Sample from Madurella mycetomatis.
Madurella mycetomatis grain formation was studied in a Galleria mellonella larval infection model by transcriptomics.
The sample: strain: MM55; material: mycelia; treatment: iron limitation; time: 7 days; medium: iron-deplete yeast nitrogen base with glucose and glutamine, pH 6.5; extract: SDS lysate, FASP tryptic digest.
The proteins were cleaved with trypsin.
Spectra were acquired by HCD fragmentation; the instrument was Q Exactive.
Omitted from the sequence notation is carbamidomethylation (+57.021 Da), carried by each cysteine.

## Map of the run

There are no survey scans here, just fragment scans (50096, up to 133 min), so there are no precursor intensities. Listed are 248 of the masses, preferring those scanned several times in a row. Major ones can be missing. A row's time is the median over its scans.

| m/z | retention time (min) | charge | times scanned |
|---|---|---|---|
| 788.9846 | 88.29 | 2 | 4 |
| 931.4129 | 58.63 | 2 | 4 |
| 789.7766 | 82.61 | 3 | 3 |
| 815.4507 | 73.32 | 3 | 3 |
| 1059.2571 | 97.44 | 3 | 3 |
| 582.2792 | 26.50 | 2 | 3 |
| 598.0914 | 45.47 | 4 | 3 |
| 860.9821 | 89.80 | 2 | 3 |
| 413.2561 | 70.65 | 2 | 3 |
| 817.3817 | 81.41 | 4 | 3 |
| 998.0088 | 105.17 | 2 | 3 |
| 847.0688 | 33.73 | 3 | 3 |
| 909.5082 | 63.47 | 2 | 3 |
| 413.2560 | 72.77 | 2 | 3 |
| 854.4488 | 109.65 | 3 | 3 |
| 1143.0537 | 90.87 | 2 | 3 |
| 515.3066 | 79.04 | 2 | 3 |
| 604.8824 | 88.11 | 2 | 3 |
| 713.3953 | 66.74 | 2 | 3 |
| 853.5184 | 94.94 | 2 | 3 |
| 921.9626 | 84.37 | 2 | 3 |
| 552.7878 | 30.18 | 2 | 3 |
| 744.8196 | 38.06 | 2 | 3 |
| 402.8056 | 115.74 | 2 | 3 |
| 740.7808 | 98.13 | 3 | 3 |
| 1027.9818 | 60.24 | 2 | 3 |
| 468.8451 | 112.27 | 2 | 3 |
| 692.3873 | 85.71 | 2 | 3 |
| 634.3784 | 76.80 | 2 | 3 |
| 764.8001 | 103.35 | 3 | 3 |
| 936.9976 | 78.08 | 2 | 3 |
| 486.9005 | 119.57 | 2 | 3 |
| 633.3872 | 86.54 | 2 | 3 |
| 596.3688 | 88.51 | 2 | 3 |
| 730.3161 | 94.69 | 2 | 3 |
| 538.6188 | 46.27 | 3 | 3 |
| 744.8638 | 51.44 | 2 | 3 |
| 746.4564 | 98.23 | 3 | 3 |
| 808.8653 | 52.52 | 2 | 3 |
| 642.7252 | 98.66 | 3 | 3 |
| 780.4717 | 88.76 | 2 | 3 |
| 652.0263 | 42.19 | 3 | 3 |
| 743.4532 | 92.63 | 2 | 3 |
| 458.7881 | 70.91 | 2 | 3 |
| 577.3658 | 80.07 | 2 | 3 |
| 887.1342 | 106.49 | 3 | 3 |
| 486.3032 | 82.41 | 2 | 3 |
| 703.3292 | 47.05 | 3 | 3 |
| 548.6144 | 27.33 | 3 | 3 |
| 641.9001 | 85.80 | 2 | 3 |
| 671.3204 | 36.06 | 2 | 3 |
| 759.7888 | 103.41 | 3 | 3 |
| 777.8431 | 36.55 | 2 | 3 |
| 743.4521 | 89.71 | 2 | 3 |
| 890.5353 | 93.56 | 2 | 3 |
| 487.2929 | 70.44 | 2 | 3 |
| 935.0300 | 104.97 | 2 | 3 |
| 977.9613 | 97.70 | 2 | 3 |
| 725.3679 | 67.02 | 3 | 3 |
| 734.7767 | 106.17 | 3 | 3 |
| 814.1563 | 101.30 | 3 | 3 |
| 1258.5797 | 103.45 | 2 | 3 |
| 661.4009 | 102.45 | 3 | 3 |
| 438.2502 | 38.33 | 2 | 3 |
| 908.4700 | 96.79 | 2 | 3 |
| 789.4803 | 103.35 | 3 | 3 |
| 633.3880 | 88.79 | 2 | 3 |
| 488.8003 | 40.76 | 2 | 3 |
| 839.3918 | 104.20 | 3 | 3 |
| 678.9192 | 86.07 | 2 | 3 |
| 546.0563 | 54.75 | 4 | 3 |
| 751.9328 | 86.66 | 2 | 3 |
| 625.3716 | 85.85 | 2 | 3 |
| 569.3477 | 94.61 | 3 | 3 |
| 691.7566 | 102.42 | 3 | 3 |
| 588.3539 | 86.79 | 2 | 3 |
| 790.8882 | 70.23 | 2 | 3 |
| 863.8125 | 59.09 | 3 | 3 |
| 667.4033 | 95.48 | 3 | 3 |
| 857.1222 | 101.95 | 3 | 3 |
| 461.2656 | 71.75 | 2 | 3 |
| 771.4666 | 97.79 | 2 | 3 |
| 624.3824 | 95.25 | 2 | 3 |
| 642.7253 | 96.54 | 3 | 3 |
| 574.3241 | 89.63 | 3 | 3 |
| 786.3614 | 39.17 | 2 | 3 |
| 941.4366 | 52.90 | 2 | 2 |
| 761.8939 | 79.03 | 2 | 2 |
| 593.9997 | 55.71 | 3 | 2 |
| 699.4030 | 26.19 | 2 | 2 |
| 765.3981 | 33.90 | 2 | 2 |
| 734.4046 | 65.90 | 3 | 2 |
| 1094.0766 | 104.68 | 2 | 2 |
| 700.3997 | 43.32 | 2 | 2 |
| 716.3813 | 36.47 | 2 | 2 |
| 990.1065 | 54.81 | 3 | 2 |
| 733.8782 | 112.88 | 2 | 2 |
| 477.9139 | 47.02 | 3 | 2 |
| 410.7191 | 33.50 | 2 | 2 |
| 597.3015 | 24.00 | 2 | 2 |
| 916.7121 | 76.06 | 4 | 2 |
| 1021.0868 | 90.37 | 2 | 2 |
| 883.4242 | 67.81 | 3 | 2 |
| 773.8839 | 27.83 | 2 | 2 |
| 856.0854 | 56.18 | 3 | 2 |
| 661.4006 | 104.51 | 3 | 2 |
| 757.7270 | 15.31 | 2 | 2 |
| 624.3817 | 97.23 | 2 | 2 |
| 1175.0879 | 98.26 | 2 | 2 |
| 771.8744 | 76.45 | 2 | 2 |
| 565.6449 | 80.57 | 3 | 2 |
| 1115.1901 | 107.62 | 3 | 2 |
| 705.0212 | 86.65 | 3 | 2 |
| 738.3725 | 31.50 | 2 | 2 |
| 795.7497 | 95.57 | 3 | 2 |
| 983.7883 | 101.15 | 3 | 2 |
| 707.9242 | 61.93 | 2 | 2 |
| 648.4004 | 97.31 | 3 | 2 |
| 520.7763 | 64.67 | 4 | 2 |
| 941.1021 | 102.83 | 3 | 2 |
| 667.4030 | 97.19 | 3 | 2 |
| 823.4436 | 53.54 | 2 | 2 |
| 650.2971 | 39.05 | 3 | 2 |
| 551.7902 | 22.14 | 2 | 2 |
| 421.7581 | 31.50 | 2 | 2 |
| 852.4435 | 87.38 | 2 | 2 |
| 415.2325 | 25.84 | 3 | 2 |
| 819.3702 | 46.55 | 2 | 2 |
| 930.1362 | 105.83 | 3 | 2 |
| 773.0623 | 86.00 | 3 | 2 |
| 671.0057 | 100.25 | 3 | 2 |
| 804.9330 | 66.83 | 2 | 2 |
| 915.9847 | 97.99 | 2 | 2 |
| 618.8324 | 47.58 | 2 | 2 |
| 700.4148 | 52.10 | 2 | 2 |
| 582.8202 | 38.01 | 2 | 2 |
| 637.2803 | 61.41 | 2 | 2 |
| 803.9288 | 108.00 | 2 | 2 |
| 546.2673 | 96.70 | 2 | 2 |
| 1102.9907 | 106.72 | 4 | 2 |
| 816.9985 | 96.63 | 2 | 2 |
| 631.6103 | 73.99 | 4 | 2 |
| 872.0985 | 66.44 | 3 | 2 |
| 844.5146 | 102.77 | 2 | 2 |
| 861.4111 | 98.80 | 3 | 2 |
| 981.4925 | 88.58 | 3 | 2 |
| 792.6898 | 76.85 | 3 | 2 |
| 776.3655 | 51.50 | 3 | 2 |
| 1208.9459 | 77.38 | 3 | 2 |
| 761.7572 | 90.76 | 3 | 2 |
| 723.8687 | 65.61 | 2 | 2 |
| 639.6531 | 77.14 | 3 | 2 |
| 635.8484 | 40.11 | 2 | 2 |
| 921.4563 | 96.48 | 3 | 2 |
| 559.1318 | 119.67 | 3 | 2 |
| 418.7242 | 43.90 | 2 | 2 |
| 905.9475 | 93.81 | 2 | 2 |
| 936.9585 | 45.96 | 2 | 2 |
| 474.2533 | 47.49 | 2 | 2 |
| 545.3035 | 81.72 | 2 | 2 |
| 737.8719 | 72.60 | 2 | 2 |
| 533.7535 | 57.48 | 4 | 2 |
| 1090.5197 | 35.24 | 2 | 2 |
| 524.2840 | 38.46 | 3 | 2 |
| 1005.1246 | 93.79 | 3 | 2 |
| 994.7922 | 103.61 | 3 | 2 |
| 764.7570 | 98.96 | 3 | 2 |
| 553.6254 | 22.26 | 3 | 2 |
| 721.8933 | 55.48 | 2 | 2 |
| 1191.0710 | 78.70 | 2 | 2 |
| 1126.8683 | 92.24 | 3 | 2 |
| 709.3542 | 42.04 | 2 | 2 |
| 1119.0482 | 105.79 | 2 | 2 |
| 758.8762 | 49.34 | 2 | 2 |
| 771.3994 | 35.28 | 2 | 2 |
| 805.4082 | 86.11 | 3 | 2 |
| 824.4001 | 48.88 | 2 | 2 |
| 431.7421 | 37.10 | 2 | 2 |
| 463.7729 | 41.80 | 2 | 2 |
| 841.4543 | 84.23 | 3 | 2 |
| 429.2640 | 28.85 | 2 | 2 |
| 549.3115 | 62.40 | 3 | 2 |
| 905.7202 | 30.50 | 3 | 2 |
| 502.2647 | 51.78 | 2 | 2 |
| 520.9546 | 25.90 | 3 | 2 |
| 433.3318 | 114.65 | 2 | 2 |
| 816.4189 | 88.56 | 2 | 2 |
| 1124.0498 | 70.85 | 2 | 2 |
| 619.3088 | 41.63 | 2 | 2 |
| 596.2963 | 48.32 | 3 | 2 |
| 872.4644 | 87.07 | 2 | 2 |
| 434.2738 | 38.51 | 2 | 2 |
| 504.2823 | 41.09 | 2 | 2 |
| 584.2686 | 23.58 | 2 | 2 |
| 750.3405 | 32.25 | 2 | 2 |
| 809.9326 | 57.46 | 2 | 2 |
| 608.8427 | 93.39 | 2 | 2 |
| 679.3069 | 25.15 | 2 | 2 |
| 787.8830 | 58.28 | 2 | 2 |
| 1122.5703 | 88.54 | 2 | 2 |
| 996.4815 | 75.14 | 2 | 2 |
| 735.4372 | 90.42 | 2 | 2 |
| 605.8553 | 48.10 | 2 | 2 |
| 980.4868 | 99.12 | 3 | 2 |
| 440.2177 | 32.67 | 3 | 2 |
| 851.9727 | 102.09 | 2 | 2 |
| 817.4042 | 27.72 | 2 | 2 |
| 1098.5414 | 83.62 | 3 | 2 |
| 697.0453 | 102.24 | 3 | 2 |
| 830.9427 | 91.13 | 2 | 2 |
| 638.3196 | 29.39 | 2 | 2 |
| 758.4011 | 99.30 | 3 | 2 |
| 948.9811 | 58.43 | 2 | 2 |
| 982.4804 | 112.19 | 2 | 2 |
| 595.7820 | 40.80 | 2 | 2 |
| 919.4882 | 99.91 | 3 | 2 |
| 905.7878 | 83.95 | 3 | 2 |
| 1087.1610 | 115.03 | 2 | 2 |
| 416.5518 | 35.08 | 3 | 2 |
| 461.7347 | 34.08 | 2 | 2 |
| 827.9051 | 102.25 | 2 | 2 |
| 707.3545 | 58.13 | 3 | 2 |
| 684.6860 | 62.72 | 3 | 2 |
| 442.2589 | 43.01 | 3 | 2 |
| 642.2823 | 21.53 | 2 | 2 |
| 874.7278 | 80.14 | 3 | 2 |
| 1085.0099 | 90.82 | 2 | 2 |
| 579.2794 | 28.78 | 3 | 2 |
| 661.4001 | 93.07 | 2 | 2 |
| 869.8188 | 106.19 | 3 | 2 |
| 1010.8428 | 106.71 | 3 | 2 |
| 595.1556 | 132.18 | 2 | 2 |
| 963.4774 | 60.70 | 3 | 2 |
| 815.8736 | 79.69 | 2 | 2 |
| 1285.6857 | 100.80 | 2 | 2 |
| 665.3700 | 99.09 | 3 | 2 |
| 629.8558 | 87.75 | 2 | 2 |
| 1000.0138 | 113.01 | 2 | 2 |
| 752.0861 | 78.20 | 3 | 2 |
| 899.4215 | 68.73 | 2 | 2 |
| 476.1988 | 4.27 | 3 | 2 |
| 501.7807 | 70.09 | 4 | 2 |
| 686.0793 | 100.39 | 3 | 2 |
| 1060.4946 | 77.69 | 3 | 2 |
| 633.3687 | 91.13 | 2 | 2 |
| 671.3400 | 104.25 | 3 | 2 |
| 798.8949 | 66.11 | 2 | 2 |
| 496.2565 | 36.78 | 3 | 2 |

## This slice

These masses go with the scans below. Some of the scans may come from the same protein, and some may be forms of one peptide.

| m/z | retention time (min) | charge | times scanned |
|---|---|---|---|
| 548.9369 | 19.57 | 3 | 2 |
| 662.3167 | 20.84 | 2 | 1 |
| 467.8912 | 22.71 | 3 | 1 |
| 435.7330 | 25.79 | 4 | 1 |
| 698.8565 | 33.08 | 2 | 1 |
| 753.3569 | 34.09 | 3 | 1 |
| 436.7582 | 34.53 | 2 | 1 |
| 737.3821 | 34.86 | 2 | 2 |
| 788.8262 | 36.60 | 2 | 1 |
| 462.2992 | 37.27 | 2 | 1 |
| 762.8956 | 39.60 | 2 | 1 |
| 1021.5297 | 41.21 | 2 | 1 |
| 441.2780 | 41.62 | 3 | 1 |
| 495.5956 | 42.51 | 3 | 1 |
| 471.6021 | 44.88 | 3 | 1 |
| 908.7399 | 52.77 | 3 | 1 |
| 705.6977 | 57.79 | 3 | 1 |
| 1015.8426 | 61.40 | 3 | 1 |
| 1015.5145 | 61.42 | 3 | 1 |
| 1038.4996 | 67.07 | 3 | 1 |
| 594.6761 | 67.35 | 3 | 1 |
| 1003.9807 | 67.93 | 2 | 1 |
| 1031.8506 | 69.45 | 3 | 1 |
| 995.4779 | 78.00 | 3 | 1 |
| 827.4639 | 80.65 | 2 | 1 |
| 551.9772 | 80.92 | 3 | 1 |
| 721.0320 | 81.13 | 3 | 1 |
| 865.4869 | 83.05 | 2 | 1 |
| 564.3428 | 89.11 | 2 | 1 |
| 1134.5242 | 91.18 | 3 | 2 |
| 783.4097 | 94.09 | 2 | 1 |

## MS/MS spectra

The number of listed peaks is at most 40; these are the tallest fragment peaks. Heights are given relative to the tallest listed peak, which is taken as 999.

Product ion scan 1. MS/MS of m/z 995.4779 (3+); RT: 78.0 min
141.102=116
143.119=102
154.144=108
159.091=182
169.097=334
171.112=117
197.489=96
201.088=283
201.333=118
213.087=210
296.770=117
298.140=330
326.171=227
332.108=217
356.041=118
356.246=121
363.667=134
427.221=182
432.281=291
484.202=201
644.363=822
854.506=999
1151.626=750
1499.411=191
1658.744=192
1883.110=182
Ranking: {"GLSEDWIDESATAAEEQPAEPLPDLTAK at M+1": "60%"}
Fragment assignments:
141.102=116 int. PA-CO
143.119=102 a(2)+
154.144=108 ?
159.091=182 imm. W
169.097=334 int. PA
171.112=117 b(2)+
197.489=96 ?
201.088=283 int. AE
201.333=118 ?
213.087=210 int. PD
296.770=117 ?
298.140=330 int. PAE
326.171=227 int. LPD
332.108=217 int. SED
356.041=118 ?
356.246=121 ?
363.667=134 ?
427.221=182 int. PDLT
432.281=291 y(4)+
484.202=201 b(5)-H2O+
644.363=822 y(6)+
854.506=999 y(8)+
1151.626=750 y(11)+
1499.411=191 ?
1658.744=192 ?
1883.110=182 ?

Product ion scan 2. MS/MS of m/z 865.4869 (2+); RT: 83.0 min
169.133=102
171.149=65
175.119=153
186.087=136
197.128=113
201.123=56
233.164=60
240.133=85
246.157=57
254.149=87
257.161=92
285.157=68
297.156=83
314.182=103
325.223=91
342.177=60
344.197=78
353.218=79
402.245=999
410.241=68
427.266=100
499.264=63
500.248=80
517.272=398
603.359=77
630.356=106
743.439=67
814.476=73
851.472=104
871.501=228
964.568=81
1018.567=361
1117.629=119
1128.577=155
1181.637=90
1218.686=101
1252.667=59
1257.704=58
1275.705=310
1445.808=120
Ranking: unknown

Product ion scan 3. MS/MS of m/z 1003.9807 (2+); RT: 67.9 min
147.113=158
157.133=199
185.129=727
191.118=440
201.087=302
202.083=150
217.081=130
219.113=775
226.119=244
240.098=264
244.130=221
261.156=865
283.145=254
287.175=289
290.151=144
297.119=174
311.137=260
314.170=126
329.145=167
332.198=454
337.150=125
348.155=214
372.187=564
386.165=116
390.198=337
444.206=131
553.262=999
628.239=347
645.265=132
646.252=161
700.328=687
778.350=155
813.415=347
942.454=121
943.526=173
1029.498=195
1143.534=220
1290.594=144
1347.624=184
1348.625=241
Ranking: {"LAFAEQGFNSELFYENK": "99%"}
Fragment assignments:
147.113=158 y(1)+
157.133=199 a(2)+
185.129=727 b(2)+
191.118=440 int. AF-CO
201.087=302 int. AE
202.083=150 int. NS
217.081=130 int. SE
219.113=775 int. AF
226.119=244 ?
240.098=264 ?
244.130=221 y(2)-NH3+
261.156=865 y(2)+
283.145=254 int. FY-CO
287.175=289 ?
290.151=144 int. AFA
297.119=174 ?
311.137=260 int. FY
314.170=126 ?
329.145=167 int. AEQ
332.198=454 b(3)+
337.150=125 ?
348.155=214 int. FAE
372.187=564 y(3)-H2O+
386.165=116 int. AEQG
390.198=337 y(3)+
444.206=131 int. NSEL
553.262=999 y(4)+
628.239=347 ?
645.265=132 ?
646.252=161 ?
700.328=687 y(5)+
778.350=155 ?
813.415=347 y(6)+
942.454=121 y(7)+
943.526=173 ?
1029.498=195 y(8)+
1143.534=220 y(9)+
1290.594=144 y(10)+
1347.624=184 y(11)+
1348.625=241 y(11)+ isotope

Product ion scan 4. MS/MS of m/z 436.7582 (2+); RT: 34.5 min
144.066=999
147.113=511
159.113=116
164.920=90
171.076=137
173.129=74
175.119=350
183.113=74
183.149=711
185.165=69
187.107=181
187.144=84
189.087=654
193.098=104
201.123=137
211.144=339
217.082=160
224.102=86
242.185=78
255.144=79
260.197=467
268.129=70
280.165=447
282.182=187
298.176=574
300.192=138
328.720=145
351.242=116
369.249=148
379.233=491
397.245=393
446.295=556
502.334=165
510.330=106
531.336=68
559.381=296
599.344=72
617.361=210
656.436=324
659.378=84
Ranking: {"DTPISVIK": "85%"}
Fragment assignments:
144.066=999 ?
147.113=511 y(1)+
159.113=116 ?
164.920=90 ?
171.076=137 ?
173.129=74 ?
175.119=350 ?
183.113=74 ?
183.149=711 ?
185.165=69 ?
187.107=181 ?
187.144=84 ?
189.087=654 a(2)+
193.098=104 ?
201.123=137 ?
211.144=339 ?
217.082=160 b(2)+
224.102=86 ?
242.185=78 y(2)-H2O+
255.144=79 ?
260.197=467 y(2)+
268.129=70 ?
280.165=447 int. PIS-H2O
282.182=187 int. ISV-H2O
298.176=574 int. PIS
300.192=138 int. ISV
328.720=145 y(6)++
351.242=116 ?
369.249=148 ?
379.233=491 ?
397.245=393 int. PISV
446.295=556 y(4)+
502.334=165 ?
510.330=106 int. PISVI
531.336=68 ?
559.381=296 y(5)+
599.344=72 ?
617.361=210 ?
656.436=324 y(6)+
659.378=84 ?

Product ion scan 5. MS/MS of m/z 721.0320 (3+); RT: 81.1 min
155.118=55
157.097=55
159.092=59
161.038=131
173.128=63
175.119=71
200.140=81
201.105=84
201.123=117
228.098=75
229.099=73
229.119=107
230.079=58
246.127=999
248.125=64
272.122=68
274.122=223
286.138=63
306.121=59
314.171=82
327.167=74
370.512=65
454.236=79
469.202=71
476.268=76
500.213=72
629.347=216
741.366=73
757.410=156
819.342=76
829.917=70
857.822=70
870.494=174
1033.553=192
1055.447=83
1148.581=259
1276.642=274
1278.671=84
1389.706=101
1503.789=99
Ranking: unassigned

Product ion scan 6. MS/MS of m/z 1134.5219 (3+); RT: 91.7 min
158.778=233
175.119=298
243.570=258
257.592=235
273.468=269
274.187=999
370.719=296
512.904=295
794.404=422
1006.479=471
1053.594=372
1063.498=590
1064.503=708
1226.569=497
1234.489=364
Ranking: {"LVGVEMDPVLPYN(deam)EYYEYYGPDYELDVR": "35%", "LVGVEMDPVLPYNEYYEYYGPDYELDVR at M+1": "25%"}
Deamidation and a 13C precursor both add about 1 Da.
Fragment assignments for the first candidate:
158.778=233 ?
175.119=298 y(1)+
243.570=258 ?
257.592=235 ?
273.468=269 ?
274.187=999 y(2)+
370.719=296 ?
512.904=295 ?
794.404=422 y(6)+
1006.479=471 y(8)+
1053.594=372 ?
1063.498=590 y(9)+
1064.503=708 y(9)+ isotope
1226.569=497 y(10)+
1234.489=364 ?

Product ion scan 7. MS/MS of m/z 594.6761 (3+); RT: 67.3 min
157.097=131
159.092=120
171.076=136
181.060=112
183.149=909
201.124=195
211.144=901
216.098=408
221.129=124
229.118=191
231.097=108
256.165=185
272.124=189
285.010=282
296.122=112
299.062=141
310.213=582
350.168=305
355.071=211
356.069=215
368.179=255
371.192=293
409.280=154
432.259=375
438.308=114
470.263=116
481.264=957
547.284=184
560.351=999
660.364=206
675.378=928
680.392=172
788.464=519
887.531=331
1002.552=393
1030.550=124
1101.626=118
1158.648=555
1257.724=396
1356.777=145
Ranking: {"TNPIVVGVDVIDGSLRK": "99%"}
Fragment assignments:
157.097=131 ?
159.092=120 ?
171.076=136 ?
181.060=112 ?
183.149=909 ?
201.124=195 ?
211.144=901 ?
216.098=408 b(2)+
221.129=124 ?
229.118=191 ?
231.097=108 ?
256.165=185 int. VVG
272.124=189 int. GVD
285.010=282 ?
296.122=112 b(3)-NH3+
299.062=141 ?
310.213=582 int. PIV
350.168=305 ?
355.071=211 ?
356.069=215 ?
368.179=255 ?
371.192=293 int. VGVD
409.280=154 int. PIVV
432.259=375 ?
438.308=114 ?
470.263=116 ?
481.264=957 ?
547.284=184 ?
560.351=999 y(5)+
660.364=206 ?
675.378=928 y(6)+
680.392=172 ?
788.464=519 y(7)+
887.531=331 y(8)+
1002.552=393 y(9)+
1030.550=124 ?
1101.626=118 y(10)+
1158.648=555 y(11)+
1257.724=396 y(12)+
1356.777=145 y(13)+

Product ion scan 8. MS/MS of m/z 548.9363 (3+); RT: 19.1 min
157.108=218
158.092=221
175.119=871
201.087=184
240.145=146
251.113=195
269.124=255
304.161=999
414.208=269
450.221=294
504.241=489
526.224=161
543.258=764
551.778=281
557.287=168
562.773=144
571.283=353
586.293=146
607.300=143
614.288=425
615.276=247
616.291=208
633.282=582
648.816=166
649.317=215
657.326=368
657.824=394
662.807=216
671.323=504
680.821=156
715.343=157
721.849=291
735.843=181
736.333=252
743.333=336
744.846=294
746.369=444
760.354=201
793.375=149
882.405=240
Ranking: {"RQEEAERLEAEER": "99%"}
Fragment assignments:
157.108=218 y(1)-H2O+
158.092=221 y(1)-NH3+
175.119=871 y(1)+
201.087=184 int. EA
240.145=146 ?
251.113=195 ?
269.124=255 ?
304.161=999 y(2)+
414.208=269 b(3)+
450.221=294 b(7)++
504.241=489 y(4)+
526.224=161 b(4)-NH3+
543.258=764 b(4)+
551.778=281 y(9)++
557.287=168 ?
562.773=144 b(9)-NH3++
571.283=353 b(9)++
586.293=146 a(5)+
607.300=143 y(10)-H2O++
614.288=425 b(5)+
615.276=247 y(5)-H2O+
616.291=208 y(10)++
633.282=582 y(5)+
648.816=166 ?
649.317=215 ?
657.326=368 ?
657.824=394 ?
662.807=216 b(11)-NH3++
671.323=504 b(11)++
680.821=156 y(11)++
715.343=157 ?
721.849=291 ?
735.843=181 b(12)++
736.333=252 y(12)-NH3++
743.333=336 b(6)+
744.846=294 y(12)++
746.369=444 y(6)+
760.354=201 ?
793.375=149 ?
882.405=240 b(7)-NH3+

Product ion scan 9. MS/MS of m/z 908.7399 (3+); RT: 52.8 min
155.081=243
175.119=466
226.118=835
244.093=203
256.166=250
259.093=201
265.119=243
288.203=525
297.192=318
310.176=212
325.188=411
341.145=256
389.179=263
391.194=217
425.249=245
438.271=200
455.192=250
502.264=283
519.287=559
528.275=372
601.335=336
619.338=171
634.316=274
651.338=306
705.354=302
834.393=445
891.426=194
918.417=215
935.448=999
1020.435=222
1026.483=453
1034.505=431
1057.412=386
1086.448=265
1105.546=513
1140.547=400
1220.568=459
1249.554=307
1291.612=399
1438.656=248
Ranking: {"GGLPGAVGSN(deam)DDDEFADAVTEADKTDR at M+1": "70%", "GGLPGAVGSNDDDEFADAVTEADKTDR at M+2": "20%"}
Deamidation and a 13C precursor both add about 1 Da.
Fragment assignments for the first candidate:
155.081=243 int. PG
175.119=466 y(1)+
226.118=835 int. PGA
244.093=203 ?
256.166=250 ?
259.093=201 ?
265.119=243 ?
288.203=525 ?
297.192=318 a(4)+
310.176=212 ?
325.188=411 b(4)+
341.145=256 ?
389.179=263 ?
391.194=217 y(3)+
425.249=245 ?
438.271=200 ?
455.192=250 ?
502.264=283 y(4)-NH3+
519.287=559 y(4)+
528.275=372 ?
601.335=336 ?
619.338=171 ?
634.316=274 y(5)+
651.338=306 ?
705.354=302 y(6)+
834.393=445 y(7)+
891.426=194 ?
918.417=215 y(8)-NH3+
935.448=999 y(8)+
1020.435=222 ?
1026.483=453 ?
1034.505=431 y(9)+
1057.412=386 ?
1086.448=265 y(20)++
1105.546=513 y(10)+
1140.547=400 ?
1220.568=459 y(11)+
1249.554=307 ?
1291.612=399 y(12)+
1438.656=248 ?

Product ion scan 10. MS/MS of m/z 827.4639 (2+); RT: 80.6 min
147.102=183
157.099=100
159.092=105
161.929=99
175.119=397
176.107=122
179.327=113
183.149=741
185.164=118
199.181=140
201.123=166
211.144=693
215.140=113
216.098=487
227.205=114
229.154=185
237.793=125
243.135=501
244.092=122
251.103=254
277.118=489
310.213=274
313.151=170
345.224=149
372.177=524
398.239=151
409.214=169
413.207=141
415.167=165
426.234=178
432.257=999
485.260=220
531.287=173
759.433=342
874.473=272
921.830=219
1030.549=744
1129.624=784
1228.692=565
Relative to scan 7, the neutral mass is about 128.09 Da lighter. Recurring here: that scan's b(2)+. Shifted by that mass: that scan's y(5)+ to 432.257 (y(4)+ here), y(8)+ to 759.433 (y(7)+ here), y(9)+ to 874.473 (y(8)+ here), y(11)+ to 1030.549 (y(10)+ here), y(12)+ to 1129.624 (y(11)+ here).
Ranking: {"TNPIVVGVDVIDGSLR": "99%"}
Fragment assignments:
147.102=183 ?
157.099=100 int. VG
159.092=105 ?
161.929=99 ?
175.119=397 y(1)+
176.107=122 ?
179.327=113 ?
183.149=741 int. PI-CO
185.164=118 ?
199.181=140 ?
201.123=166 int. SL
211.144=693 int. PI
215.140=113 ?
216.098=487 b(2)+
227.205=114 ?
229.154=185 ?
237.793=125 ?
243.135=501 ?
244.092=122 ?
251.103=254 ?
277.118=489 ?
310.213=274 int. PIV
313.151=170 b(3)+
345.224=149 ?
372.177=524 ?
398.239=151 a(4)+
409.214=169 b(4)-NH3+
413.207=141 ?
415.167=165 ?
426.234=178 b(4)+
432.257=999 y(4)+
485.260=220 ?
531.287=173 ?
759.433=342 y(7)+
874.473=272 y(8)+
921.830=219 ?
1030.549=744 y(10)+
1129.624=784 y(11)+
1228.692=565 y(12)+

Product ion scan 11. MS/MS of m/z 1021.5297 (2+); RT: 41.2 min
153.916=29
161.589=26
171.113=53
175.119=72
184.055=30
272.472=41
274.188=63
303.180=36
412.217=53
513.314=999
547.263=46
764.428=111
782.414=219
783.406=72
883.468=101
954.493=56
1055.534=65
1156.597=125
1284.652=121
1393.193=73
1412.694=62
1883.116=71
Ranking: {"AVLGSTTQGATTATPGDPLAGR": "99%"}
Fragment assignments:
153.916=29 ?
161.589=26 ?
171.113=53 b(2)+
175.119=72 y(1)+
184.055=30 ?
272.472=41 ?
274.188=63 ?
303.180=36 y(3)+
412.217=53 ?
513.314=999 y(5)+
547.263=46 ?
764.428=111 ?
782.414=219 y(8)+
783.406=72 ?
883.468=101 y(9)+
954.493=56 y(10)+
1055.534=65 y(11)+
1156.597=125 y(12)+
1284.652=121 y(14)+
1393.193=73 ?
1412.694=62 y(15)+
1883.116=71 ?

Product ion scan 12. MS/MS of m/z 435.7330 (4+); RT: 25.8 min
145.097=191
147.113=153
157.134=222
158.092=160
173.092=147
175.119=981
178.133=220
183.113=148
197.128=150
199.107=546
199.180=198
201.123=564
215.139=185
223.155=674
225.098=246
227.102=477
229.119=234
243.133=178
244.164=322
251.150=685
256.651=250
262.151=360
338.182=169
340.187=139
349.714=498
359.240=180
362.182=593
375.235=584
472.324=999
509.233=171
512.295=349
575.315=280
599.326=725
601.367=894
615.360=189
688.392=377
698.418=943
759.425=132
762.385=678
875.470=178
Ranking: {"HLEEKDLLYSHISR": "99%"}
Fragment assignments:
145.097=191 ?
147.113=153 ?
157.134=222 ?
158.092=160 y(1)-NH3+
173.092=147 ?
175.119=981 y(1)+
178.133=220 ?
183.113=148 int. IS-H2O
197.128=150 ?
199.107=546 ?
199.180=198 ?
201.123=564 int. IS
215.139=185 int. LE-CO
223.155=674 a(2)+
225.098=246 int. SH
227.102=477 ?
229.119=234 int. DL
243.133=178 int. LE
244.164=322 ?
251.150=685 b(2)+
256.651=250 y(4)++
262.151=360 y(2)+
338.182=169 int. SHI
340.187=139 ?
349.714=498 ?
359.240=180 ?
362.182=593 b(3)-H2O+
375.235=584 y(3)+
472.324=999 ?
509.233=171 b(4)+
512.295=349 y(4)+
575.315=280 ?
599.326=725 y(5)+
601.367=894 ?
615.360=189 ?
688.392=377 ?
698.418=943 ?
759.425=132 ?
762.385=678 y(6)+
875.470=178 y(7)+

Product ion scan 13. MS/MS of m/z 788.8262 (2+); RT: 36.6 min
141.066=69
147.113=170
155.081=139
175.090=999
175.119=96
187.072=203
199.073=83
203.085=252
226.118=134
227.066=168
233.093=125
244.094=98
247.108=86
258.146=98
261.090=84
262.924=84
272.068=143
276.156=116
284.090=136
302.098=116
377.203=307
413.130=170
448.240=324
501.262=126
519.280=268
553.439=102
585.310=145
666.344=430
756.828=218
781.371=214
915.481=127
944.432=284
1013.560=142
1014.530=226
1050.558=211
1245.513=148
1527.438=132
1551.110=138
Ranking: {"AMEDGEYDFAATEK": "99%"}
Fragment assignments:
141.066=69 ?
147.113=170 y(1)+
155.081=139 ?
175.090=999 a(2)+
175.119=96 ?
187.072=203 int. GE
199.073=83 ?
203.085=252 b(2)+
226.118=134 ?
227.066=168 ?
233.093=125 int. ME-CO
244.094=98 ?
247.108=86 ?
258.146=98 y(2)-H2O+
261.090=84 int. ME
262.924=84 ?
272.068=143 ?
276.156=116 y(2)+
284.090=136 ?
302.098=116 int. EDG
377.203=307 y(3)+
413.130=170 ?
448.240=324 y(4)+
501.262=126 y(5)-H2O+
519.280=268 y(5)+
553.439=102 ?
585.310=145 ?
666.344=430 y(6)+
756.828=218 ?
781.371=214 y(7)+
915.481=127 ?
944.432=284 y(8)+
1013.560=142 ?
1014.530=226 ?
1050.558=211 ?
1245.513=148 y(11)+
1527.438=132 ?
1551.110=138 ?

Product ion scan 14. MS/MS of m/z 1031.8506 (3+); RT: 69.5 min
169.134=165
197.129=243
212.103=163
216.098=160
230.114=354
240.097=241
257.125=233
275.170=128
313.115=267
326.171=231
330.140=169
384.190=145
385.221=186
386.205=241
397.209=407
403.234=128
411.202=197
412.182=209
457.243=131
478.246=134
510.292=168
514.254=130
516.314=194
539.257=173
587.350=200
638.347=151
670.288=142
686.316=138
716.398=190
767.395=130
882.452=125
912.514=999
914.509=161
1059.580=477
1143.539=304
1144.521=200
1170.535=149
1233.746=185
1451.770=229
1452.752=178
Ranking: {"QSNVQEGEAGGITQQIGATYFPVEAIQQK at M+2": "90%"}
Fragment assignments:
169.134=165 int. PV-CO
197.129=243 int. PV
212.103=163 int. TQ-H2O
216.098=160 b(2)+
230.114=354 int. TQ
240.097=241 ?
257.125=233 int. QQ
275.170=128 y(2)+
313.115=267 b(3)-NH3+
326.171=231 int. PVE
330.140=169 b(3)+
384.190=145 ?
385.221=186 y(3)-H2O+
386.205=241 y(3)-NH3+
397.209=407 int. PVEA
403.234=128 y(3)+
411.202=197 b(4)-H2O+
412.182=209 b(4)-NH3+
457.243=131 ?
478.246=134 ?
510.292=168 int. PVEAI
514.254=130 ?
516.314=194 y(4)+
539.257=173 b(5)-H2O+
587.350=200 y(5)+
638.347=151 int. PVEAIQ
670.288=142 ?
686.316=138 b(6)+
716.398=190 y(6)+
767.395=130 ?
882.452=125 ?
912.514=999 y(8)+
914.509=161 ?
1059.580=477 y(9)+
1143.539=304 ?
1144.521=200 ?
1170.535=149 b(12)+
1233.746=185 ?
1451.770=229 y(13)+
1452.752=178 ?

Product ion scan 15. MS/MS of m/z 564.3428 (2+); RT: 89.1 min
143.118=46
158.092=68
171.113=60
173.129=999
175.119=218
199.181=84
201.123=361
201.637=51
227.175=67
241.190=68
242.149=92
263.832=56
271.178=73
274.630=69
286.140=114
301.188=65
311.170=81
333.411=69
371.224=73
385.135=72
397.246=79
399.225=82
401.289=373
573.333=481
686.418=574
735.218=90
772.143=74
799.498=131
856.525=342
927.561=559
Ranking: {"SLAGLIGDLLR": "99%"}
Fragment assignments:
143.118=46 int. GL-CO
158.092=68 y(1)-NH3+
171.113=60 int. GL
173.129=999 a(2)+
175.119=218 y(1)+
199.181=84 int. LI-CO
201.123=361 b(2)+
201.637=51 ?
227.175=67 int. LI
241.190=68 ?
242.149=92 int. LAG
263.832=56 ?
271.178=73 y(2)-NH3+
274.630=69 ?
286.140=114 int. IGD
301.188=65 ?
311.170=81 b(4)-H2O+
333.411=69 ?
371.224=73 ?
385.135=72 ?
397.246=79 ?
399.225=82 int. LIGD
401.289=373 y(3)+
573.333=481 y(5)+
686.418=574 y(6)+
735.218=90 ?
772.143=74 ?
799.498=131 y(7)+
856.525=342 y(8)+
927.561=559 y(9)+

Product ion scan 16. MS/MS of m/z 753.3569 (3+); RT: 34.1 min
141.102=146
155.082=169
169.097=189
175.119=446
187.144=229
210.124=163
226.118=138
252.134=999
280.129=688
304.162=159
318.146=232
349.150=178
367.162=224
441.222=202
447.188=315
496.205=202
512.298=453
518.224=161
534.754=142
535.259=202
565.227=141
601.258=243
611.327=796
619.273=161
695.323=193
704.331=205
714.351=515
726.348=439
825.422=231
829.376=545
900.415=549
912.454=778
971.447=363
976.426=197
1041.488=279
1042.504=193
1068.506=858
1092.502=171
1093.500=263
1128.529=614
Ranking: {"LTPGYEATVEEPAADSDSLHR": "90%"}
Fragment assignments:
141.102=146 ?
155.082=169 ?
169.097=189 ?
175.119=446 y(1)+
187.144=229 a(2)+
210.124=163 ?
226.118=138 ?
252.134=999 ?
280.129=688 ?
304.162=159 ?
318.146=232 int. PGY
349.150=178 ?
367.162=224 ?
441.222=202 ?
447.188=315 int. PGYE
496.205=202 ?
512.298=453 y(4)+
518.224=161 int. PGYEA
534.754=142 y(10)++
535.259=202 ?
565.227=141 ?
601.258=243 ?
611.327=796 ?
619.273=161 int. PGYEAT
695.323=193 ?
704.331=205 y(13)-H2O++
714.351=515 y(6)+
726.348=439 ?
825.422=231 ?
829.376=545 y(7)+
900.415=549 y(8)+
912.454=778 ?
971.447=363 y(9)+
976.426=197 ?
1041.488=279 ?
1042.504=193 ?
1068.506=858 y(10)+
1092.502=171 ?
1093.500=263 ?
1128.529=614 ?

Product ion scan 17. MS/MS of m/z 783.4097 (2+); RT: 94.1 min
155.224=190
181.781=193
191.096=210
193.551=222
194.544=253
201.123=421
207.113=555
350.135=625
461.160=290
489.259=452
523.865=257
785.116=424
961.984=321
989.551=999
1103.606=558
Ranking: {"SFDINPLGTWFLR": "90%"}
Fragment assignments:
155.224=190 ?
181.781=193 ?
191.096=210 ?
193.551=222 ?
194.544=253 ?
201.123=421 ?
207.113=555 a(2)+
350.135=625 b(3)+
461.160=290 ?
489.259=452 ?
523.865=257 ?
785.116=424 ?
961.984=321 ?
989.551=999 y(8)+
1103.606=558 y(9)+

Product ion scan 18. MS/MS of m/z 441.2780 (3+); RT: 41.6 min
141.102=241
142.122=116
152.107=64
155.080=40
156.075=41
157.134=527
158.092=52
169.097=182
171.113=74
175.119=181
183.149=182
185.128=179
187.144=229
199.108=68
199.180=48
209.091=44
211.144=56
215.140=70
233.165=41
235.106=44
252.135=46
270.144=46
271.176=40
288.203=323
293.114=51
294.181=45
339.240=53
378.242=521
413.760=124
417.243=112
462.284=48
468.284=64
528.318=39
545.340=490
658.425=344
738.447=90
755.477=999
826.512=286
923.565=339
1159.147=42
Ranking: {"ALLTPAPLKELR": "99%"}
Fragment assignments:
141.102=241 int. PA-CO
142.122=116 ?
152.107=64 ?
155.080=40 ?
156.075=41 ?
157.134=527 a(2)+
158.092=52 y(1)-NH3+
169.097=182 int. PA
171.113=74 int. TP-CO
175.119=181 y(1)+
183.149=182 int. PL-CO
185.128=179 b(2)+
187.144=229 int. LT-CO
199.108=68 int. TP
199.180=48 ?
209.091=44 ?
211.144=56 int. PL
215.140=70 int. LT
233.165=41 ?
235.106=44 ?
252.135=46 int. TPA-H2O
270.144=46 int. TPA
271.176=40 y(2)-NH3+
288.203=323 y(2)+
293.114=51 ?
294.181=45 ?
339.240=53 int. PLK
378.242=521 y(6)++
413.760=124 y(7)++
417.243=112 y(3)+
462.284=48 y(8)++
468.284=64 int. PLKE
528.318=39 y(4)-NH3+
545.340=490 y(4)+
658.425=344 y(5)+
738.447=90 y(6)-NH3+
755.477=999 y(6)+
826.512=286 y(7)+
923.565=339 y(8)+
1159.147=42 ?

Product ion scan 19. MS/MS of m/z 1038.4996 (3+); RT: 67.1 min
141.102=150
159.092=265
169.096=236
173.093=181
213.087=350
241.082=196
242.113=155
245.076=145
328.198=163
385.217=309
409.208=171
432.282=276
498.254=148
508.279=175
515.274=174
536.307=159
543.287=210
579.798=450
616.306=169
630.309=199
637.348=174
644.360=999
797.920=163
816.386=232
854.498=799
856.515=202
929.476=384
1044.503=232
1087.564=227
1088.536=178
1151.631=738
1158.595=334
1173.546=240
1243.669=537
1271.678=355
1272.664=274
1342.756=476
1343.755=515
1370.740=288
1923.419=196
Ranking: {"KGLSEDWIDESATAAEEQ(deam)PAEPLPDLTAK at M+1": "80%", "KGLSEDWIDESATAAEEQPAEPLPDLTAK at M+2": "10%"}
Deamidation and a 13C precursor both add about 1 Da.
Fragment assignments for the first candidate:
141.102=150 b(3)-H2O++
159.092=265 imm. W
169.096=236 b(2)-NH3+
173.093=181 int. AT
213.087=350 int. PD
241.082=196 ?
242.113=155 ?
245.076=145 int. ED
328.198=163 ?
385.217=309 ?
409.208=171 ?
432.282=276 y(4)+
498.254=148 b(5)-NH3+
508.279=175 int. PAEPL
515.274=174 b(5)+
536.307=159 int. PLPDL
543.287=210 ?
579.798=450 ?
616.306=169 ?
630.309=199 b(6)+
637.348=174 ?
644.360=999 y(6)+
797.920=163 ?
816.386=232 b(7)+
854.498=799 y(8)+
856.515=202 ?
929.476=384 b(8)+
1044.503=232 b(9)+
1087.564=227 ?
1088.536=178 ?
1151.631=738 y(11)+
1158.595=334 ?
1173.546=240 b(10)+
1243.669=537 ?
1271.678=355 ?
1272.664=274 ?
1342.756=476 ?
1343.755=515 ?
1370.740=288 ?
1923.419=196 ?

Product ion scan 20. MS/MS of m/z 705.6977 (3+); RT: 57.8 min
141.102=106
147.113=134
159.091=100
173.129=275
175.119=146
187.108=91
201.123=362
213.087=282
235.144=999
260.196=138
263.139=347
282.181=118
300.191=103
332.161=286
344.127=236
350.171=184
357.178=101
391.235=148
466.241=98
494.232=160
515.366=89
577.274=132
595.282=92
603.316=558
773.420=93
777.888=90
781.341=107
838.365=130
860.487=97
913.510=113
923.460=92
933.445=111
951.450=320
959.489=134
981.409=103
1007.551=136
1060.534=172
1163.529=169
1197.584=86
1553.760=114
Ranking: {"YVSLVPTSAHTGEGIPDMLK": "99%"}
Fragment assignments:
141.102=106 ?
147.113=134 y(1)+
159.091=100 ?
173.129=275 int. SL-CO
175.119=146 ?
187.108=91 int. VS
201.123=362 int. SL
213.087=282 int. PD
235.144=999 a(2)+
260.196=138 y(2)+
263.139=347 b(2)+
282.181=118 int. VSL-H2O
300.191=103 int. VSL
332.161=286 b(3)-H2O+
344.127=236 int. PDM
350.171=184 b(3)+
357.178=101 int. PTSA
391.235=148 y(3)+
466.241=98 ?
494.232=160 int. PTSAH
515.366=89 ?
577.274=132 ?
595.282=92 int. PTSAHT
603.316=558 y(5)+
773.420=93 y(7)+
777.888=90 ?
781.341=107 ?
838.365=130 ?
860.487=97 ?
913.510=113 ?
923.460=92 ?
933.445=111 ?
951.450=320 ?
959.489=134 y(9)+
981.409=103 ?
1007.551=136 ?
1060.534=172 y(10)+
1163.529=169 ?
1197.584=86 y(11)+
1553.760=114 y(15)+

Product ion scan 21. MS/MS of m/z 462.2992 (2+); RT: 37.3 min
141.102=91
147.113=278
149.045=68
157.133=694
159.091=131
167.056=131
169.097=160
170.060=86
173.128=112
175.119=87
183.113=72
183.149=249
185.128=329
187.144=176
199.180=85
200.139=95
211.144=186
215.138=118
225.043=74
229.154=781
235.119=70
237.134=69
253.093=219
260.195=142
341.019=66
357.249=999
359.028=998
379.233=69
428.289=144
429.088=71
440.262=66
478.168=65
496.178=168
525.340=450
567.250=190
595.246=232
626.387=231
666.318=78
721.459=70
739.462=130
Against scan 18, this peptide measures about 398.23 Da lighter. Recurring here: scan 18's b(2)+. Moved by the same mass: that scan's y(4)+ to 147.113 (y(1)+ here), y(5)+ to 260.195 (y(2)+ here), y(6)+ to 357.249 (y(3)+ here), y(7)+ to 428.289 (y(4)+ here), y(8)+ to 525.340 (y(5)+ here).
Ranking: {"ALLTPAPLK": "99%"}
Fragment assignments:
141.102=91 int. PA-CO
147.113=278 y(1)+
149.045=68 ?
157.133=694 a(2)+
159.091=131 ?
167.056=131 ?
169.097=160 int. PA
170.060=86 ?
173.128=112 ?
175.119=87 ?
183.113=72 ?
183.149=249 int. PL-CO
185.128=329 b(2)+
187.144=176 int. LT-CO
199.180=85 ?
200.139=95 ?
211.144=186 int. PL
215.138=118 int. LT
225.043=74 ?
229.154=781 ?
235.119=70 ?
237.134=69 ?
253.093=219 ?
260.195=142 y(2)+
341.019=66 ?
357.249=999 y(3)+
359.028=998 ?
379.233=69 int. PAPL
428.289=144 y(4)+
429.088=71 ?
440.262=66 ?
478.168=65 ?
496.178=168 ?
525.340=450 y(5)+
567.250=190 ?
595.246=232 ?
626.387=231 y(6)+
666.318=78 ?
721.459=70 y(7)-H2O+
739.462=130 ?

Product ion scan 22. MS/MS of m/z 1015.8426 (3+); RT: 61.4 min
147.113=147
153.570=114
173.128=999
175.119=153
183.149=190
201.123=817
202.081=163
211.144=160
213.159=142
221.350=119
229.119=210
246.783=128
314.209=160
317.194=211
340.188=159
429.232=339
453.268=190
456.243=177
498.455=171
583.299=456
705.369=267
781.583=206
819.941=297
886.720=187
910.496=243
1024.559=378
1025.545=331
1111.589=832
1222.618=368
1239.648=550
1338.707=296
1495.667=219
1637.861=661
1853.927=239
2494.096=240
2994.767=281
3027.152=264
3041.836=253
Ranking: {"TVLDINSTEFASEPTTVQSGGTLLHEAAR at M+1": "80%", "TVLDIN(deam)STEFASEPTTVQSGGTLLHEAAR": "5%"}
Deamidation and a 13C precursor both add about 1 Da.
Fragment assignments for the first candidate:
147.113=147 ?
153.570=114 ?
173.128=999 a(2)+
175.119=153 y(1)+
183.149=190 ?
201.123=817 b(2)+
202.081=163 int. NS
211.144=160 ?
213.159=142 int. VL
221.350=119 ?
229.119=210 int. LD
246.783=128 ?
314.209=160 b(3)+
317.194=211 y(3)+
340.188=159 ?
429.232=339 b(4)+
453.268=190 ?
456.243=177 int. LDIN
498.455=171 ?
583.299=456 y(5)+
705.369=267 ?
781.583=206 ?
819.941=297 ?
886.720=187 ?
910.496=243 y(8)+
1024.559=378 y(10)+
1025.545=331 ?
1111.589=832 y(11)+
1222.618=368 y(12)-NH3+
1239.648=550 y(12)+
1338.707=296 y(13)+
1495.667=219 ?
1637.861=661 y(16)+
1853.927=239 y(18)+
2494.096=240 ?
2994.767=281 ?
3027.152=264 ?
3041.836=253 ?

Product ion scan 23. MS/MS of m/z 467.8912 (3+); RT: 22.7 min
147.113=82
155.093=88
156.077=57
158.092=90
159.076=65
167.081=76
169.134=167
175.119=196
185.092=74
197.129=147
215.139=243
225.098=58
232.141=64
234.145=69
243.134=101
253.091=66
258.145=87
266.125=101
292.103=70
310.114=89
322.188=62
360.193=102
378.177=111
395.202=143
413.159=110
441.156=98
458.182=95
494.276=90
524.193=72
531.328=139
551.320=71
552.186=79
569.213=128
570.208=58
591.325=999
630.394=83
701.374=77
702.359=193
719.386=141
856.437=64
Ranking: {"IEMGDHQPVYGR": "99%"}
Fragment assignments:
147.113=82 ?
155.093=88 ?
156.077=57 ?
158.092=90 y(1)-NH3+
159.076=65 ?
167.081=76 ?
169.134=167 int. PV-CO
175.119=196 y(1)+
185.092=74 ?
197.129=147 int. PV
215.139=243 a(2)+
225.098=58 int. DH-CO
232.141=64 y(2)+
234.145=69 ?
243.134=101 b(2)+
253.091=66 int. DH
258.145=87 ?
266.125=101 int. HQ
292.103=70 ?
310.114=89 int. GDH
322.188=62 ?
360.193=102 y(6)++
378.177=111 y(3)-NH3+
395.202=143 y(3)+
413.159=110 ?
441.156=98 int. MGDH
458.182=95 ?
494.276=90 y(4)+
524.193=72 ?
531.328=139 ?
551.320=71 ?
552.186=79 ?
569.213=128 ?
570.208=58 ?
591.325=999 y(5)+
630.394=83 ?
701.374=77 ?
702.359=193 y(6)-NH3+
719.386=141 y(6)+
856.437=64 y(7)+

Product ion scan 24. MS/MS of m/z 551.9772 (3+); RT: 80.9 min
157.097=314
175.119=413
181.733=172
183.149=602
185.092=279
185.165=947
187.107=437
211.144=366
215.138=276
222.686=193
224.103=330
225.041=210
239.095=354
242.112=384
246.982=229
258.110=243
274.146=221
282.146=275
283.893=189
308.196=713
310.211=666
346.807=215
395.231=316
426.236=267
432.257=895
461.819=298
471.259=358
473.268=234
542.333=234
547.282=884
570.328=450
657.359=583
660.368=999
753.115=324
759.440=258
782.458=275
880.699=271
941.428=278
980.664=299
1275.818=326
Same neutral mass as scan 10, in a different charge state and at about the same time. The peaks in common include scan 10's b(4)+, y(1)+, y(4)+ and y(7)+.
Ranking: {"TNPIVVGVDVIDGSLR": "90%"}
Fragment assignments:
157.097=314 ?
175.119=413 y(1)+
181.733=172 ?
183.149=602 ?
185.092=279 ?
185.165=947 ?
187.107=437 ?
211.144=366 ?
215.138=276 ?
222.686=193 ?
224.103=330 ?
225.041=210 ?
239.095=354 ?
242.112=384 ?
246.982=229 ?
258.110=243 ?
274.146=221 y(5)++
282.146=275 ?
283.893=189 ?
308.196=713 ?
310.211=666 int. PIV
346.807=215 ?
395.231=316 ?
426.236=267 b(4)+
432.257=895 y(4)+
461.819=298 ?
471.259=358 ?
473.268=234 ?
542.333=234 ?
547.282=884 y(5)+
570.328=450 ?
657.359=583 ?
660.368=999 y(6)+
753.115=324 ?
759.440=258 y(7)+
782.458=275 ?
880.699=271 ?
941.428=278 ?
980.664=299 ?
1275.818=326 ?

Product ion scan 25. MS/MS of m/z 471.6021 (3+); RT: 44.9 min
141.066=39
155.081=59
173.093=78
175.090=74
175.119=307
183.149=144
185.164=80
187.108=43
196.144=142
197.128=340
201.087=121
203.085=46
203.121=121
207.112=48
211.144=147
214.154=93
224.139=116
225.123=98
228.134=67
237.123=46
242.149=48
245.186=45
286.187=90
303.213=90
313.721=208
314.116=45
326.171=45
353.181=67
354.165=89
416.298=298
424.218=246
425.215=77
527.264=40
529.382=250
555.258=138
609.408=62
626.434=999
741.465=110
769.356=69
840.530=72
Ranking: not identified

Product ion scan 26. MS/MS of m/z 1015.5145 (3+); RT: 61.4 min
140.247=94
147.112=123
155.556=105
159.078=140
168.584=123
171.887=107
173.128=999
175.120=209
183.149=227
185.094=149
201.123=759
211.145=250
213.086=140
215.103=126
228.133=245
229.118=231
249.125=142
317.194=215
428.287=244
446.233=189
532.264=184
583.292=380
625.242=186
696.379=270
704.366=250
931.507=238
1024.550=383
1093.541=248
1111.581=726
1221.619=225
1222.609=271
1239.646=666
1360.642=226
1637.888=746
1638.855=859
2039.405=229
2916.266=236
Ranking: {"TVLDINSTEFASEPTTVQSGGTLLHEAAR": "90%"}
Fragment assignments:
140.247=94 ?
147.112=123 ?
155.556=105 ?
159.078=140 int. AS
168.584=123 ?
171.887=107 ?
173.128=999 a(2)+
175.120=209 y(1)+
183.149=227 ?
185.094=149 ?
201.123=759 b(2)+
211.145=250 ?
213.086=140 ?
215.103=126 ?
228.133=245 int. IN
229.118=231 int. LD
249.125=142 ?
317.194=215 y(3)+
428.287=244 ?
446.233=189 y(4)+
532.264=184 ?
583.292=380 y(5)+
625.242=186 ?
696.379=270 y(6)+
704.366=250 ?
931.507=238 ?
1024.550=383 y(10)+
1093.541=248 ?
1111.581=726 y(11)+
1221.619=225 y(12)-H2O+
1222.609=271 y(12)-NH3+
1239.646=666 y(12)+
1360.642=226 ?
1637.888=746 y(16)+
1638.855=859 ?
2039.405=229 ?
2916.266=236 ?

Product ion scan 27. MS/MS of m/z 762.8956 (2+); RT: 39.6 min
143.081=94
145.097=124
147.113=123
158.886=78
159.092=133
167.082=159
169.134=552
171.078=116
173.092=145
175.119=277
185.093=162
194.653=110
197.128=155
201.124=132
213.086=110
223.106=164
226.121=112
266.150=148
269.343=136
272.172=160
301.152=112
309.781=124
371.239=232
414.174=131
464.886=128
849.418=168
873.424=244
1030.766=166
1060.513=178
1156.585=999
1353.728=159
Ranking: {"TAPVPSVQMQDVPR": "90%"}
Fragment assignments:
143.081=94 ?
145.097=124 a(2)+
147.113=123 ?
158.886=78 ?
159.092=133 ?
167.082=159 ?
169.134=552 ?
171.078=116 ?
173.092=145 b(2)+
175.119=277 y(1)+
185.093=162 ?
194.653=110 ?
197.128=155 ?
201.124=132 ?
213.086=110 ?
223.106=164 ?
226.121=112 ?
266.150=148 ?
269.343=136 ?
272.172=160 y(2)+
301.152=112 ?
309.781=124 ?
371.239=232 y(3)+
414.174=131 ?
464.886=128 ?
849.418=168 ?
873.424=244 y(7)+
1030.766=166 ?
1060.513=178 ?
1156.585=999 y(10)+
1353.728=159 ?

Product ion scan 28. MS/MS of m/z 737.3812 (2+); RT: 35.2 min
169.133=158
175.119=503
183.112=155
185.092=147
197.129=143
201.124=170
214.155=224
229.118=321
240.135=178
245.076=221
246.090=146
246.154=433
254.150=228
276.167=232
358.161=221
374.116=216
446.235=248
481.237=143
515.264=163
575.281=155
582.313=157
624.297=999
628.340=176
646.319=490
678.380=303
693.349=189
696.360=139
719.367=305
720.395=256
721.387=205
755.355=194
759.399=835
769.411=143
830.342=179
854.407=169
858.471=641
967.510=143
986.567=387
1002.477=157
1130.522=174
Ranking: {"IDEEKVLAEAAER at M+1": "99%"}
Fragment assignments:
169.133=158 ?
175.119=503 y(1)+
183.112=155 ?
185.092=147 ?
197.129=143 ?
201.124=170 a(2)+
214.155=224 ?
229.118=321 b(2)+
240.135=178 ?
245.076=221 ?
246.090=146 ?
246.154=433 ?
254.150=228 ?
276.167=232 ?
358.161=221 b(3)+
374.116=216 ?
446.235=248 y(4)+
481.237=143 ?
515.264=163 ?
575.281=155 y(5)+
582.313=157 ?
624.297=999 ?
628.340=176 ?
646.319=490 y(6)+
678.380=303 ?
693.349=189 ?
696.360=139 b(6)-H2O+
719.367=305 ?
720.395=256 ?
721.387=205 ?
755.355=194 ?
759.399=835 y(7)+
769.411=143 ?
830.342=179 ?
854.407=169 ?
858.471=641 y(8)+
967.510=143 ?
986.567=387 y(9)+
1002.477=157 ?
1130.522=174 ?

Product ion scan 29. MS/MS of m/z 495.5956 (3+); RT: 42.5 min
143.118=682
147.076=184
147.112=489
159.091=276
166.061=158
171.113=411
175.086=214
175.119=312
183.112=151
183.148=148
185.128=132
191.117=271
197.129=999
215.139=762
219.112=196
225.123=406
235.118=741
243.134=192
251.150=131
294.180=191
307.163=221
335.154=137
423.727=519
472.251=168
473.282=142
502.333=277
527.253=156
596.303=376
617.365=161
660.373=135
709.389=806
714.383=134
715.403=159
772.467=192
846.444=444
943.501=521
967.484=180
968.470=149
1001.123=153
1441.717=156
Ranking: {"ELGLEPHLNTSFK": "99%"}
Fragment assignments:
143.118=682 ?
147.076=184 ?
147.112=489 y(1)+
159.091=276 ?
166.061=158 ?
171.113=411 ?
175.086=214 ?
175.119=312 ?
183.112=151 ?
183.148=148 ?
185.128=132 ?
191.117=271 ?
197.129=999 ?
215.139=762 a(2)+
219.112=196 ?
225.123=406 b(2)-H2O+
235.118=741 ?
243.134=192 b(2)+
251.150=131 ?
294.180=191 y(2)+
307.163=221 ?
335.154=137 ?
423.727=519 y(7)++
472.251=168 y(8)++
473.282=142 ?
502.333=277 ?
527.253=156 ?
596.303=376 y(5)+
617.365=161 ?
660.373=135 ?
709.389=806 y(6)+
714.383=134 ?
715.403=159 ?
772.467=192 ?
846.444=444 y(7)+
943.501=521 y(8)+
967.484=180 ?
968.470=149 ?
1001.123=153 ?
1441.717=156 ?

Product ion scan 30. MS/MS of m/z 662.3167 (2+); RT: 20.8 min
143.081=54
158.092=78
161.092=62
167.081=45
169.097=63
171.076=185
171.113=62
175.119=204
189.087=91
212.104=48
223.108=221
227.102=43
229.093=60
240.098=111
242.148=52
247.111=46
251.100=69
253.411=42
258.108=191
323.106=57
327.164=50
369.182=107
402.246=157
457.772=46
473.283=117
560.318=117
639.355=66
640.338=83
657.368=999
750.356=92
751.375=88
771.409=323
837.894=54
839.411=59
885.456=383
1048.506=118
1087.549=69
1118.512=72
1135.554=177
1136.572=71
Ranking: {"TSSYNNPSAGGIR": "99%"}
Fragment assignments:
143.081=54 ?
158.092=78 y(1)-NH3+
161.092=62 a(2)+
167.081=45 ?
169.097=63 ?
171.076=185 b(2)-H2O+
171.113=62 int. GI
175.119=204 y(1)+
189.087=91 b(2)+
212.104=48 int. NP
223.108=221 int. SY-CO
227.102=43 ?
229.093=60 int. NN
240.098=111 ?
242.148=52 ?
247.111=46 ?
251.100=69 int. SY
253.411=42 ?
258.108=191 b(3)-H2O+
323.106=57 ?
327.164=50 ?
369.182=107 ?
402.246=157 y(4)+
457.772=46 ?
473.283=117 y(5)+
560.318=117 y(6)+
639.355=66 y(7)-H2O+
640.338=83 y(7)-NH3+
657.368=999 y(7)+
750.356=92 ?
751.375=88 ?
771.409=323 y(8)+
837.894=54 ?
839.411=59 ?
885.456=383 y(9)+
1048.506=118 y(10)+
1087.549=69 ?
1118.512=72 y(11)-NH3+
1135.554=177 y(11)+
1136.572=71 ?

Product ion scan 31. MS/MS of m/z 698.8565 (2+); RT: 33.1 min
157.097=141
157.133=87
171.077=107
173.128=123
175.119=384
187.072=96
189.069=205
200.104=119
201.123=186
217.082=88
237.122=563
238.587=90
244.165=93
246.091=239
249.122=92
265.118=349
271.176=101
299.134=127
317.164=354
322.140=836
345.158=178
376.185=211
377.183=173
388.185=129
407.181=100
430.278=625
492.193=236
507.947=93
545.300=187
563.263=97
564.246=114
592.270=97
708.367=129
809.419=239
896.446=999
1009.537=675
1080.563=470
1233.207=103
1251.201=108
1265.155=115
Ranking: {"TSQALSTYDAAIR": "99%"}
Fragment assignments:
157.097=141 ?
157.133=87 ?
171.077=107 b(2)-H2O+
173.128=123 int. LS-CO
175.119=384 y(1)+
187.072=96 int. DA
189.069=205 ?
200.104=119 int. QA
201.123=186 int. LS
217.082=88 ?
237.122=563 int. TY-CO
238.587=90 ?
244.165=93 ?
246.091=239 ?
249.122=92 ?
265.118=349 int. TY
271.176=101 y(2)-NH3+
299.134=127 b(3)-H2O+
317.164=354 ?
322.140=836 ?
345.158=178 ?
376.185=211 ?
377.183=173 ?
388.185=129 b(4)+
407.181=100 ?
430.278=625 y(4)+
492.193=236 ?
507.947=93 ?
545.300=187 y(5)+
563.263=97 ?
564.246=114 ?
592.270=97 ?
708.367=129 y(6)+
809.419=239 y(7)+
896.446=999 y(8)+
1009.537=675 y(9)+
1080.563=470 y(10)+
1233.207=103 ?
1251.201=108 ?
1265.155=115 ?

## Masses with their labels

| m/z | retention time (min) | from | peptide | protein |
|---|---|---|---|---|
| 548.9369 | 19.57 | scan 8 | RQEEAERLEAEER | Eukaryotic translation initiation factor 5B (A0A175WF28) |
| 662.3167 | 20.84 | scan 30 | TSSYNNPSAGGIR | Oxysterol-binding protein 2 (A0A175W8Y9) |
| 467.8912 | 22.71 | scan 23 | IEMGDHQPVYGR | Eukaryotic translation initiation factor 5B (A0A175WF28) |
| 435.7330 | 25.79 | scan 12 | HLEEKDLLYSHISR | Eukaryotic translation initiation factor 5B (A0A175WF28) |
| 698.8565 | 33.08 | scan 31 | TSQALSTYDAAIR | Oxysterol-binding protein 2 (A0A175W8Y9) |
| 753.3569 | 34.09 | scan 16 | LTPGYEATVEEPAADSDSLHR | Oxysterol-binding protein 2 (A0A175W8Y9) |
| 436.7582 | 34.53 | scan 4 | DTPISVIK | Eukaryotic translation initiation factor 5B (A0A175WF28) |
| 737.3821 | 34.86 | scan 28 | IDEEKVLAEAAER at M+1 | Eukaryotic translation initiation factor 5B (A0A175WF28) |
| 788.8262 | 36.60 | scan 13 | AMEDGEYDFAATEK | Oxysterol-binding protein 2 (A0A175W8Y9) |
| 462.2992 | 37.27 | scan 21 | ALLTPAPLK | Eukaryotic translation initiation factor 5B (A0A175WF28) |
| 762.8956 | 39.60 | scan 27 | TAPVPSVQMQDVPR | histone deacetylase (A0A175WA67) |
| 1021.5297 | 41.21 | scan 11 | AVLGSTTQGATTATPGDPLAGR | Oxysterol-binding protein 2 (A0A175W8Y9) |
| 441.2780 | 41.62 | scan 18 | ALLTPAPLKELR | Eukaryotic translation initiation factor 5B (A0A175WF28) |
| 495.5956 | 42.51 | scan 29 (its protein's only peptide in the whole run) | ELGLEPHLNTSFK | Putative maintenance of ploidy protein mob1 (A0A175VVA5) (rests on one peptide) |
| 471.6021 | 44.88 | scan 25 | no label | - |
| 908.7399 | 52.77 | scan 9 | GGLPGAVGSN(deam)DDDEFADAVTEADKTDR at M+1 (uncertain) | Oxysterol-binding protein 2 (A0A175W8Y9) |
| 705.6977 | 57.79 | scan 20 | YVSLVPTSAHTGEGIPDMLK | Eukaryotic translation initiation factor 5B (A0A175WF28) |
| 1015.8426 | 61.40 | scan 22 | TVLDINSTEFASEPTTVQSGGTLLHEAAR at M+1 (uncertain) | Oxysterol-binding protein 2 (A0A175W8Y9) |
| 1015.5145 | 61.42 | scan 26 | TVLDINSTEFASEPTTVQSGGTLLHEAAR | Oxysterol-binding protein 2 (A0A175W8Y9) |
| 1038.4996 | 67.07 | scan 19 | KGLSEDWIDESATAAEEQ(deam)PAEPLPDLTAK at M+1 (uncertain) | Eukaryotic translation initiation factor 5B (A0A175WF28) |
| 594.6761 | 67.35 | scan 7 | TNPIVVGVDVIDGSLRK | Eukaryotic translation initiation factor 5B (A0A175WF28) |
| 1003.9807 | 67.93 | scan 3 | LAFAEQGFNSELFYENK | Eukaryotic translation initiation factor 5B (A0A175WF28) |
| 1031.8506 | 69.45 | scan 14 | QSNVQEGEAGGITQQIGATYFPVEAIQQK at M+2 | Eukaryotic translation initiation factor 5B (A0A175WF28) |
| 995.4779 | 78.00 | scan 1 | GLSEDWIDESATAAEEQPAEPLPDLTAK at M+1 (uncertain) | Eukaryotic translation initiation factor 5B (A0A175WF28), if the peptide is right |
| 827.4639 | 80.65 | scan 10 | TNPIVVGVDVIDGSLR | Eukaryotic translation initiation factor 5B (A0A175WF28) |
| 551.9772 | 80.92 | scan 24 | TNPIVVGVDVIDGSLR | Eukaryotic translation initiation factor 5B (A0A175WF28) |
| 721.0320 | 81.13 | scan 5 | no label | - |
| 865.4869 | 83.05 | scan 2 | no label | - |
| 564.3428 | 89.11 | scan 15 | SLAGLIGDLLR | Oxysterol-binding protein 2 (A0A175W8Y9) |
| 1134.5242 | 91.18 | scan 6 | LVGVEMDPVLPYN(deam)EYYEYYGPDYELDVR (only a guess) | histone deacetylase (A0A175WA67), if the peptide is right |
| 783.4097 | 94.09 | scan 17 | SFDINPLGTWFLR | Oxysterol-binding protein 2 (A0A175W8Y9) |

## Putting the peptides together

- Scans 3, 4, 7, 8, 10, 12, 14, 18, 19, 20, 21, 23, 24 and 28: 13 peptides of Eukaryotic translation initiation factor 5B (MMYC01_200974, A0A175WF28). These scans cover residues 64-92, 222-234, 332-344, 509-537, 652-668, 673-692, 759-770, 959-983 and 1023-1048 of its 1080 residues. Scan 1 may belong here too.
- Scans 9, 11, 13, 15, 16, 17, 22, 26, 30 and 31: 9 peptides of Oxysterol-binding protein 2 (MMYC01_204981, A0A175W8Y9). These scans cover residues 83-95, 279-307, 364-385, 545-571, 641-664, 985-997, 1089-1109 and 1166-1179 of its 1247 residues.